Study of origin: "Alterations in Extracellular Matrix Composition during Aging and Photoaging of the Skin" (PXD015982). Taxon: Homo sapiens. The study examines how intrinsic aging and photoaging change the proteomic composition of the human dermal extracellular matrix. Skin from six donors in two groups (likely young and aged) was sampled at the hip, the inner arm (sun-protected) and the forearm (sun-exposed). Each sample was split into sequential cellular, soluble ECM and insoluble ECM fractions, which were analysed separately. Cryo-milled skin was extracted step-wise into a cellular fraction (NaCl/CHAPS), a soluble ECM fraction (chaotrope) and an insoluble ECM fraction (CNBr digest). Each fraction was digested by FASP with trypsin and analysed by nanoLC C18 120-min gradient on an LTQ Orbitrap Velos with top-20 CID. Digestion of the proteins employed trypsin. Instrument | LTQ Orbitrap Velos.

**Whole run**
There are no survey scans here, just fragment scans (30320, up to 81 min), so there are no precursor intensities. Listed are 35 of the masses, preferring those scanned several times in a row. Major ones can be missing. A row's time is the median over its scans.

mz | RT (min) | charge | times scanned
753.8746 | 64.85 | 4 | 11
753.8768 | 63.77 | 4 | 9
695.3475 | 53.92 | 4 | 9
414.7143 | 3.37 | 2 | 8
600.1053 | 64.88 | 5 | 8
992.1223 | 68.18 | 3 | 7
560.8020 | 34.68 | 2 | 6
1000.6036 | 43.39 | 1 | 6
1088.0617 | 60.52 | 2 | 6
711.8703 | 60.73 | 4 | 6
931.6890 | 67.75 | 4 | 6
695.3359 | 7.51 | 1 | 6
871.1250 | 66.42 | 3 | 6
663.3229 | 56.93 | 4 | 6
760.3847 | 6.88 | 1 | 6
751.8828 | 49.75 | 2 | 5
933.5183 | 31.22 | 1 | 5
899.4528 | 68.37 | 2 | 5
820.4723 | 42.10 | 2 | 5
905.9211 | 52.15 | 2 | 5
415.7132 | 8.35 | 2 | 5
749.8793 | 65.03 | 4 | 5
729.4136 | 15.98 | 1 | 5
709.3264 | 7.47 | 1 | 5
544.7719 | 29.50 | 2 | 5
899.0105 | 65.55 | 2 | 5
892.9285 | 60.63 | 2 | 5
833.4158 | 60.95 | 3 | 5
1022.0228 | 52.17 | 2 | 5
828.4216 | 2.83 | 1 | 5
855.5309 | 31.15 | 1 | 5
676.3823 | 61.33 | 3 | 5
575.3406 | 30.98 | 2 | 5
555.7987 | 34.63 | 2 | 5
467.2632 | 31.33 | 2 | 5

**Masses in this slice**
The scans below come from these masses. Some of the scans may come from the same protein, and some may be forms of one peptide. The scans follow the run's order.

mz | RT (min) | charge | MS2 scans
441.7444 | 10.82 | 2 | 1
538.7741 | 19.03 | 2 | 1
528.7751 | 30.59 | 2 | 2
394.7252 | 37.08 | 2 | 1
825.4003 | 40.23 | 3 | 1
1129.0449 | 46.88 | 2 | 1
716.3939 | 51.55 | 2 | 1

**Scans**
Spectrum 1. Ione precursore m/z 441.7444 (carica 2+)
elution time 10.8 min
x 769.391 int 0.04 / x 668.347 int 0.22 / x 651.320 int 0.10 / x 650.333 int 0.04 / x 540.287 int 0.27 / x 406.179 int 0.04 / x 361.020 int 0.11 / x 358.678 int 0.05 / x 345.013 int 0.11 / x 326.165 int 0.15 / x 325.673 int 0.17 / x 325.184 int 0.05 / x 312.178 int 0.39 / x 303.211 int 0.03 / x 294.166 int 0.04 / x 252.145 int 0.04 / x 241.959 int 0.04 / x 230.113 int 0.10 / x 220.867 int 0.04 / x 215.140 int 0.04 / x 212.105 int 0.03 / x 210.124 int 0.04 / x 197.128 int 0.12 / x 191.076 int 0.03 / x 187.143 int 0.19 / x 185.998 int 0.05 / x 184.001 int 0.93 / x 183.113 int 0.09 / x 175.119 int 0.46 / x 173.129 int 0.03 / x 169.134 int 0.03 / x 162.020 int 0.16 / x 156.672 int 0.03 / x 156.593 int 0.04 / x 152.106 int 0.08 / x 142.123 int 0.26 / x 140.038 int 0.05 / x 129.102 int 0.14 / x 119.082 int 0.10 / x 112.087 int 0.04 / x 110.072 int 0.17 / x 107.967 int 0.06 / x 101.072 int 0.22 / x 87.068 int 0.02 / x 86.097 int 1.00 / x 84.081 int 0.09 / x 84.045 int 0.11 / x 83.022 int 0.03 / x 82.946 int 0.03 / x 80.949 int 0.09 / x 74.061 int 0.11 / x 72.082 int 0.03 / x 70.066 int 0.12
Annotated peaks: 175.119 (y1 +R); 312.178 (y2 +H); 540.287 (y4 +VE); 668.347 (y5 +Q); 769.391 (y6 +T); 215.140 (b2 +LT); 294.166 (y2-H2O); 650.333 (y5-H2O); 651.320 (y5-NH3); 325.673 (y5-H2O(2+)); 197.128 (b2-H2O); 325.184 (b3-H2O); 187.143 (a2); 212.105 (int TQ-H2O); 230.113 (int TQ); 72.082 (V immonium); 74.061 (T immonium); 84.045 (E-H2O immonium); 86.097 (L/I immonium); 101.072 (Q immonium); 110.072 (H immonium); 112.087 (R-NH3 immonium)
Proposed peptides:
* LTQVEHR [confident]

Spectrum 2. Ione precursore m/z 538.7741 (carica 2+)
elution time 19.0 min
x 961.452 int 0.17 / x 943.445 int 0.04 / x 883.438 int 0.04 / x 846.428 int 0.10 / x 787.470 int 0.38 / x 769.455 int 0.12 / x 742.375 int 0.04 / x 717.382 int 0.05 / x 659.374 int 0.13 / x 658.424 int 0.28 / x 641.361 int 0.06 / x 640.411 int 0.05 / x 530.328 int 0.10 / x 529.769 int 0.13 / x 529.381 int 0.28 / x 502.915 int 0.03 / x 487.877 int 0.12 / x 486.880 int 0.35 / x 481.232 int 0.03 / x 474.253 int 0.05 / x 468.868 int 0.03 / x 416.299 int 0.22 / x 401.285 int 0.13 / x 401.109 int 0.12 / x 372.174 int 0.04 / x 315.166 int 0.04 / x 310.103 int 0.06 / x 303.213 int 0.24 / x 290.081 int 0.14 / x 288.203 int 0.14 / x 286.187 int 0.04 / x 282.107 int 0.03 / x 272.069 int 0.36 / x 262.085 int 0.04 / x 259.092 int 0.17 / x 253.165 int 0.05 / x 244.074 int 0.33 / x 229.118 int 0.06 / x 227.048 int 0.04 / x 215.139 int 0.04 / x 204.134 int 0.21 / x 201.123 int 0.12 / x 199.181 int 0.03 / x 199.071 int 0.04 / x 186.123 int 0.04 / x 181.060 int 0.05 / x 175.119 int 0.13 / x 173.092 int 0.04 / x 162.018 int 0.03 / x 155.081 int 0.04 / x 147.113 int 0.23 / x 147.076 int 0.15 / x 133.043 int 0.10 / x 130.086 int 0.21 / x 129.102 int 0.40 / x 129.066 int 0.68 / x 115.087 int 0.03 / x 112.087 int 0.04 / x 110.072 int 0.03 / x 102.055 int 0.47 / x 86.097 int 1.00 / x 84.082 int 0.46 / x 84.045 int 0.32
Annotated peaks: 147.113 (y1 +K); 303.213 (y2 +R); 416.299 (y3 +I); 529.381 (y4 +I); 658.424 (y5 +E); 787.470 (y6 +E); 474.253 (y7(2+) +C[Carbamidomethyl]); 290.081 (b2 +EC[Carbamidomethyl]); 129.102 (y1-H2O); 130.086 (y1-NH3); 286.187 (y2-NH3); 640.411 (y5-H2O); 769.455 (y6-H2O); 272.069 (b2-H2O); 401.109 (b3-H2O); 102.055 (a1); 262.085 (a2); 529.769 (prec-H2O(2+)); 259.092 (int EE); 372.174 (int EEI); 84.045 (E-H2O immonium); 84.082 (K-NH3 immonium); 86.097 (L/I immonium); 112.087 (R-NH3 immonium); 133.043 (C(cam) immonium)
Proposed peptides:
* EC[Carbamidomethyl]EEIIRK [confident]

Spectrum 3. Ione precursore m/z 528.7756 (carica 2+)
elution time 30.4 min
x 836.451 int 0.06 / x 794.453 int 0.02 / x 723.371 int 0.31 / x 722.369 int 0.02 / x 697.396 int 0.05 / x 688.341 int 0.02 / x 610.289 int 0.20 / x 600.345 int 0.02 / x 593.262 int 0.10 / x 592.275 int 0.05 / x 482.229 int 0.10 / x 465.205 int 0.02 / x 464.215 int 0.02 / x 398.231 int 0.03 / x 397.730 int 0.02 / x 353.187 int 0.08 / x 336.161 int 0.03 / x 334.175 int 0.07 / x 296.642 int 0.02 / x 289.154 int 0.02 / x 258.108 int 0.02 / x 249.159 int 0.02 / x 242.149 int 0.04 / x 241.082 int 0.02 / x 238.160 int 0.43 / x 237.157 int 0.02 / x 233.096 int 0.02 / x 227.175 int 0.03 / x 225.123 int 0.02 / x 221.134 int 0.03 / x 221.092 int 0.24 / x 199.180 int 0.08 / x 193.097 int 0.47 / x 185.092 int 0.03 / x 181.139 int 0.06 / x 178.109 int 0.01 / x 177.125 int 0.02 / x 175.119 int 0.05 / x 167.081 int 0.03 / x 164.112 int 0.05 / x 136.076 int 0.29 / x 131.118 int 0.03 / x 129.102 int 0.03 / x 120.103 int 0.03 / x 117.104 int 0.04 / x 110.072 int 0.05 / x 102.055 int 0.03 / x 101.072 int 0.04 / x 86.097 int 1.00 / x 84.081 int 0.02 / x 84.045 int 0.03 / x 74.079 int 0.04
Annotated peaks: 181.139 (y1 +R[Label:13C(6)]); 238.160 (y2 +G); 353.187 (y3 +D); 482.229 (y4 +E); 610.289 (y5 +Q); 723.371 (y6 +L); 836.451 (y7 +I); 221.092 (b2 +GY); 334.175 (b3 +I); 164.112 (y1-NH3); 221.134 (y2-NH3); 336.161 (y3-NH3); 464.215 (y4-H2O); 465.205 (y4-NH3); 592.275 (y5-H2O); 593.262 (y5-NH3); 296.642 (y5-H2O(2+)); 193.097 (a2); 199.180 (int IL-CO); 227.175 (int IL); 242.149 (int LQ); 258.108 (int QE); 84.045 (E-H2O immonium); 86.097 (L/I immonium); 101.072 (Q immonium); 102.055 (E immonium); 136.076 (Y immonium)
Proposed peptides:
* GYILQEDGR[Label:13C(6)] [confident]

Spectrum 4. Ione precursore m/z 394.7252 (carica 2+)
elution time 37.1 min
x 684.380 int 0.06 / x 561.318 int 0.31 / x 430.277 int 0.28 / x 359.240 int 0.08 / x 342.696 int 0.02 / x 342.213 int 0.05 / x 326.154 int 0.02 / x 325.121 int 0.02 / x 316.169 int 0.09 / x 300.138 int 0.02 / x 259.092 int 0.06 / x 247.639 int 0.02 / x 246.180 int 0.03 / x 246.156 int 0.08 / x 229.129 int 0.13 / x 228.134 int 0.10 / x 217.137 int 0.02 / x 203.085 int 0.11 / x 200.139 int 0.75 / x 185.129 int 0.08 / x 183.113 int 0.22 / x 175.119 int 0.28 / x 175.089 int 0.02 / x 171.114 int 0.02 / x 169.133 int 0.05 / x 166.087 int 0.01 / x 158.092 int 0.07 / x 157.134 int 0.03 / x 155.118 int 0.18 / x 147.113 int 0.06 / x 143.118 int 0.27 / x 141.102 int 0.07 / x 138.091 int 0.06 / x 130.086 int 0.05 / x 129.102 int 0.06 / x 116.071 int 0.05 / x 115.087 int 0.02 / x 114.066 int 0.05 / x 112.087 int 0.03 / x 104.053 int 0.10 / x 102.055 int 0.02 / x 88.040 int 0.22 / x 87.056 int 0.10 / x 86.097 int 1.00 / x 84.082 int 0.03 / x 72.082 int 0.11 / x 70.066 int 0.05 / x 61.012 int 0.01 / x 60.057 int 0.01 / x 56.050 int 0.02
Annotated peaks: 175.119 (y1 +R); 246.156 (y2 +A); 359.240 (y3 +L); 430.277 (y4 +A); 561.318 (y5 +M); 228.134 (b2 +NL); 158.092 (y1-NH3); 229.129 (y2-NH3); 342.213 (y3-NH3); 87.056 (a1); 200.139 (a2); 157.134 (int AL-CO); 175.089 (int MA-CO); 185.129 (int AL); 203.085 (int MA); 316.169 (int LMA); 86.097 (L/I immonium); 104.053 (M immonium); 112.087 (R-NH3 immonium)
Proposed peptides:
* NLMALAR [confident]

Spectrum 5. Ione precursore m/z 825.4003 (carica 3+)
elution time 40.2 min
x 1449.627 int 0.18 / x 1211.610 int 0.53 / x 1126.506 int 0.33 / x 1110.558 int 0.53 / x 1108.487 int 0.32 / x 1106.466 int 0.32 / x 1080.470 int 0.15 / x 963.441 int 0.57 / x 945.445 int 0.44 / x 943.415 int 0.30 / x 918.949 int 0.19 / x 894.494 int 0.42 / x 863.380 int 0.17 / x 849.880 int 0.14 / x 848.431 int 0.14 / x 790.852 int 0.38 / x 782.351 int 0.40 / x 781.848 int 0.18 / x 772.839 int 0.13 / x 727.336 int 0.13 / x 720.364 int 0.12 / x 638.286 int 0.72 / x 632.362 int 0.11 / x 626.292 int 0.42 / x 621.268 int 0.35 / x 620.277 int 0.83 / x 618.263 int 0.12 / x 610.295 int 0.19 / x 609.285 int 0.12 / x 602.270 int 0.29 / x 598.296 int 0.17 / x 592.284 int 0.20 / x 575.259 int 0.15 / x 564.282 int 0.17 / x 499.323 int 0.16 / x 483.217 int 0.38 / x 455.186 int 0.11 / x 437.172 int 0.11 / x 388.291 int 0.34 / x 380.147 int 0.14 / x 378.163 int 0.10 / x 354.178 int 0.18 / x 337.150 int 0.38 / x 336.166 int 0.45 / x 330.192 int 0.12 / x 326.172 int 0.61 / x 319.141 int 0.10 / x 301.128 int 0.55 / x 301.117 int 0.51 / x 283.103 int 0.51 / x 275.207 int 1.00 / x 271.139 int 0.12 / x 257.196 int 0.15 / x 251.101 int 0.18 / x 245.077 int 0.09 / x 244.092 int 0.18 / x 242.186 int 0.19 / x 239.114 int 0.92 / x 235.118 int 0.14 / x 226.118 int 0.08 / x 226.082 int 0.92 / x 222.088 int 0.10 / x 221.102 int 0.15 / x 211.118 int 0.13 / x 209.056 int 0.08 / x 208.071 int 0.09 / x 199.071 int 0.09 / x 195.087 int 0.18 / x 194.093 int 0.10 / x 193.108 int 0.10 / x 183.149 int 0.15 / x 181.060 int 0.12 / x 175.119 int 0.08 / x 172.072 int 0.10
Annotated peaks: 275.207 (y2 +KK); 388.291 (y3 +I); 632.362 (y5 +DE); 894.494 (y7 +YV); 1110.558 (y9 +TD); 1211.610 (y10 +T); 918.949 (y15(2+)); 244.092 (b2 +EN); 301.117 (b3 +G); 638.286 (b6 +VTH); 848.431 (b8 +PI); 963.441 (b9 +D); 1126.506 (b10 +Y); 790.852 (b14(2+)); 257.196 (y2-H2O); 499.323 (y4-H2O); 226.082 (b2-H2O); 283.103 (b3-H2O); 483.217 (b5-H2O); 620.277 (b6-H2O); 621.268 (b6-NH3); 945.445 (b9-H2O); 1108.487 (b10-H2O); 781.848 (b14-H2O(2+)); 782.351 (b14-NH3(2+)); 863.380 (b15-H2O(2+)); 610.295 (a6); 172.072 (int NG); 211.118 (int TH-CO); 221.102 (int TH-H2O); 235.118 (int HP); 239.114 (int TH); 242.186 (int IK); 245.077 (int DE); 271.139 (int NGV); 301.128 (int YH); 326.172 (int PID); 336.166 (int THP); 378.163 (int DYV); 380.147 (int TDY); 455.186 (int HTTD); 626.292 (int PIDYH); 727.336 (int PIDYHT)
Proposed peptides:
* ENGVTHPIDYHTTDYVDEIKK [confident]

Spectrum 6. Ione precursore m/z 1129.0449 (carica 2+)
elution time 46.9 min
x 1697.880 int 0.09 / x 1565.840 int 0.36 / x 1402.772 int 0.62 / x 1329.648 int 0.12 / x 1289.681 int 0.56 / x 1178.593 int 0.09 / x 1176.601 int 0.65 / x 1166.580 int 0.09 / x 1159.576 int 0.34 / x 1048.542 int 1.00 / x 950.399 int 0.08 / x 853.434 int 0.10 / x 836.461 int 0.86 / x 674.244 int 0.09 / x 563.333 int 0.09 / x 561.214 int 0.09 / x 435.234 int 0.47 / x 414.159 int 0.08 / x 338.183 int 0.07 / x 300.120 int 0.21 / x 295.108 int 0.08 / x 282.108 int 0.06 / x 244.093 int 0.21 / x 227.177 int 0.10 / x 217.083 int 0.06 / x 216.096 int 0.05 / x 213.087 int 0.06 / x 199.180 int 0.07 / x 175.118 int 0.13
Annotated peaks: 175.118 (y1 +R); 338.183 (y2 +Y); 435.234 (y3 +P); 563.333 (y4 +K); 836.461 (y7 +SSV); 1048.542 (y9 +PD); 1176.601 (y10 +Q); 1289.681 (y11 +I); 1402.772 (y12 +L); 1565.840 (y13 +Y); 244.093 (b3 +GGE); 561.214 (b6 +TSE); 1159.576 (y10-NH3); 414.159 (b5-H2O); 674.244 (b7-H2O); 950.399 (b9-H2O); 216.096 (a3); 199.180 (int LI-CO); 213.087 (int PD); 217.083 (int SE); 227.177 (int LI); 282.108 (int PDS-H2O); 295.108 (int MY); 300.120 (int PDS)
Proposed peptides:
* GGETSEMYLIQPDSSVKPYR [confident]

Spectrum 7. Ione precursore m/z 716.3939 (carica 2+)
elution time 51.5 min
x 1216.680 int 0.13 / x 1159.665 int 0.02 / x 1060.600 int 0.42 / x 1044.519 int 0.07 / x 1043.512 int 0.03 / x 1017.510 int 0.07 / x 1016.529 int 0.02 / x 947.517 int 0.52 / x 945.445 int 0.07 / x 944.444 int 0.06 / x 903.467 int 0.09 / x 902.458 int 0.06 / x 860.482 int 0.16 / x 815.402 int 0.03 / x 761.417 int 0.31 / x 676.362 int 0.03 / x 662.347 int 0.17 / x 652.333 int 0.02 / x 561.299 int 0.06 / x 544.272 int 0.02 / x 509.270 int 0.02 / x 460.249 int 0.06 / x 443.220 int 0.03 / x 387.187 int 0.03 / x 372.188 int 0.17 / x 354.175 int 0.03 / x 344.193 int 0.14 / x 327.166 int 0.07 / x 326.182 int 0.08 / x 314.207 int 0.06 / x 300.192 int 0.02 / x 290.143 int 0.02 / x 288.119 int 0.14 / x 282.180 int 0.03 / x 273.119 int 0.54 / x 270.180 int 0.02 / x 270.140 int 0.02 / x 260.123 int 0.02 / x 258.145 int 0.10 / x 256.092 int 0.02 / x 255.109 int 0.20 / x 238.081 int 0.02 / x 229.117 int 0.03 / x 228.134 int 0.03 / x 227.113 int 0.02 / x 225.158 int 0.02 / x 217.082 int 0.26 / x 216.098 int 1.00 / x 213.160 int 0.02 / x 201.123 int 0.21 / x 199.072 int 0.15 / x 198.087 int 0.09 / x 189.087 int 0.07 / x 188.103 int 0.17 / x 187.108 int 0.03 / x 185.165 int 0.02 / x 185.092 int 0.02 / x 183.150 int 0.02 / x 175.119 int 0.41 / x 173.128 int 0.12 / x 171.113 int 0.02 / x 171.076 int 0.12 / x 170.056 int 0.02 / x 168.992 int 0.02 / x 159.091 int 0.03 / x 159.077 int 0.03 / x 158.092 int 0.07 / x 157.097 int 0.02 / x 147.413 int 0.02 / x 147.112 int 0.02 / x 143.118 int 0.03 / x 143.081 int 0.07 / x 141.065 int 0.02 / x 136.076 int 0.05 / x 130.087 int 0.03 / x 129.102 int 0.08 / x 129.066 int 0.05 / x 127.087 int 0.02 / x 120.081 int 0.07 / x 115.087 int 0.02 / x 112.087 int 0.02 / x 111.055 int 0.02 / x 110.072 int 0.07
Annotated peaks: 175.119 (y1 +R); 290.143 (y2 +D); 460.249 (y4 +GL); 561.299 (y5 +T); 662.347 (y6 +T); 761.417 (y7 +V); 860.482 (y8 +V); 947.517 (y9 +S); 1060.600 (y10 +I); 1159.665 (y11 +V); 1216.680 (y12 +G); 216.098 (b2 +NT); 273.119 (b3 +G); 372.188 (b4 +V); 158.092 (y1-NH3); 443.220 (y4-NH3); 544.272 (y5-NH3); 198.087 (b2-H2O); 199.072 (b2-NH3); 255.109 (b3-H2O); 256.092 (b3-NH3); 354.175 (b4-H2O); 188.103 (a2); 344.193 (a4); 129.102 (int GV-CO); 141.065 (int TG-H2O); 143.118 (int GL-CO); 157.097 (int GV); 159.077 (int TG); 171.113 (int GL); 173.128 (int IS-CO); 185.165 (int VI-CO); 187.108 (int SV); 201.123 (int IS); 213.160 (int VI); 229.117 (int LD); 258.145 (int TGV); 260.123 (int TTG); 270.180 (int GVI); 282.180 (int VIS-H2O); 300.192 (int VIS); 112.087 (R-NH3 immonium)
Proposed peptides:
* NTGVISVVTTGLDR [confident]
Probable co-eluting peptide: SEAVVEYVFSGSR, 2+, precursor 715.35. Ions: 217.082 (b2); 288.119 (b3); 387.187 (b4); 815.402 (y7); 944.444 (y8); 1043.512 (y9)

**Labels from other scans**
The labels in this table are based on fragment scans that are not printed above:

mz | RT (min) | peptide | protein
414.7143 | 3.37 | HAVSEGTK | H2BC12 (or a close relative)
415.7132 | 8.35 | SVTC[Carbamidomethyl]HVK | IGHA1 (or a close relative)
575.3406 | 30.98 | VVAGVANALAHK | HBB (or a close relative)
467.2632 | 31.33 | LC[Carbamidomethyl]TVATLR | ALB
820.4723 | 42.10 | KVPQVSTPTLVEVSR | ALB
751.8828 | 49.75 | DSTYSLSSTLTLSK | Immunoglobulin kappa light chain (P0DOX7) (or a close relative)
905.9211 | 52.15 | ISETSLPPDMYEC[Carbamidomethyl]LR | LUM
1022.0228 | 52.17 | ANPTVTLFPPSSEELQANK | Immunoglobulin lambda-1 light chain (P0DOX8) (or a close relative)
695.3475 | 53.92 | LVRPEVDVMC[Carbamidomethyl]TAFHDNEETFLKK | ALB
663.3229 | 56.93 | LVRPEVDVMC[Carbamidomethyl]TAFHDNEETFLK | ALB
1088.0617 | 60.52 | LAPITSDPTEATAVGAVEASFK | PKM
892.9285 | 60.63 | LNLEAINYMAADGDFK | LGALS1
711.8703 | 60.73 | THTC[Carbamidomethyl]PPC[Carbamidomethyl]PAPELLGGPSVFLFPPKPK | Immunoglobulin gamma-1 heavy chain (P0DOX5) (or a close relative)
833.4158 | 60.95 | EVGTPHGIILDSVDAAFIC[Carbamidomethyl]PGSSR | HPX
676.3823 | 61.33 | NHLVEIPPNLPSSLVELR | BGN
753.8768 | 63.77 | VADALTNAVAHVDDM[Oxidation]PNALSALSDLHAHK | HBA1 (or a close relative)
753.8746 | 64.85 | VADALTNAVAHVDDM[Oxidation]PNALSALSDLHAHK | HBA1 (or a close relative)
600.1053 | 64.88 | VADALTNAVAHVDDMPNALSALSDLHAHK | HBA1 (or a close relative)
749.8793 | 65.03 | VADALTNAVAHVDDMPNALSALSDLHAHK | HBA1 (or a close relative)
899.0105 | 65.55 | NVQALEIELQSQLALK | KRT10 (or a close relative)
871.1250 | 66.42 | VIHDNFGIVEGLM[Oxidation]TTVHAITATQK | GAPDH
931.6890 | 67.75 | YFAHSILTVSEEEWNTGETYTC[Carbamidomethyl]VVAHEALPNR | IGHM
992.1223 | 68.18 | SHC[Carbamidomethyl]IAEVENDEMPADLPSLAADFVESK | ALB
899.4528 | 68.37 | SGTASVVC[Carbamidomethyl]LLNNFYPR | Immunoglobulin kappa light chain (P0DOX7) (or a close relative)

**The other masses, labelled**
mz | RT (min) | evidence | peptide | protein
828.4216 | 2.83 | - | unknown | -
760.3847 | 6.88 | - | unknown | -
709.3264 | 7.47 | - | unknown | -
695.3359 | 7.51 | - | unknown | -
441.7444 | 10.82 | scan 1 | LTQVEHR | SERPINF1
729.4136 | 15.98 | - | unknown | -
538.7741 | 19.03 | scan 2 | EC[Carbamidomethyl]EEIIRK | FGB
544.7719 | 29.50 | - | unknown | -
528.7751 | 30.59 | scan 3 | GYILQEDGR[Label:13C(6)] | FBN1
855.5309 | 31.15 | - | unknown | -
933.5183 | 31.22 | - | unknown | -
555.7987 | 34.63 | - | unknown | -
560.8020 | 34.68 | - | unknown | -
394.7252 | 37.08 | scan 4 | NLMALAR | VAT1
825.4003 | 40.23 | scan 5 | ENGVTHPIDYHTTDYVDEIKK | VAT1
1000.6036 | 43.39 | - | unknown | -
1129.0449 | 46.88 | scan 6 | GGETSEMYLIQPDSSVKPYR | FGB
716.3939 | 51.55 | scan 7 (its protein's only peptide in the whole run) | NTGVISVVTTGLDR | CDH1 (rests on one peptide)

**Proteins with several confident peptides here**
- Scans 2 and 6: 2 peptides of Fibrinogen beta chain (FGB, P02675). These scans cover residues 240-267 of its 491 residues.
- Scans 4 and 5: 2 peptides of Synaptic vesicle membrane protein VAT-1 homolog (VAT1, Q99536). These scans cover residues 231-251 and 297-303 of its 393 residues.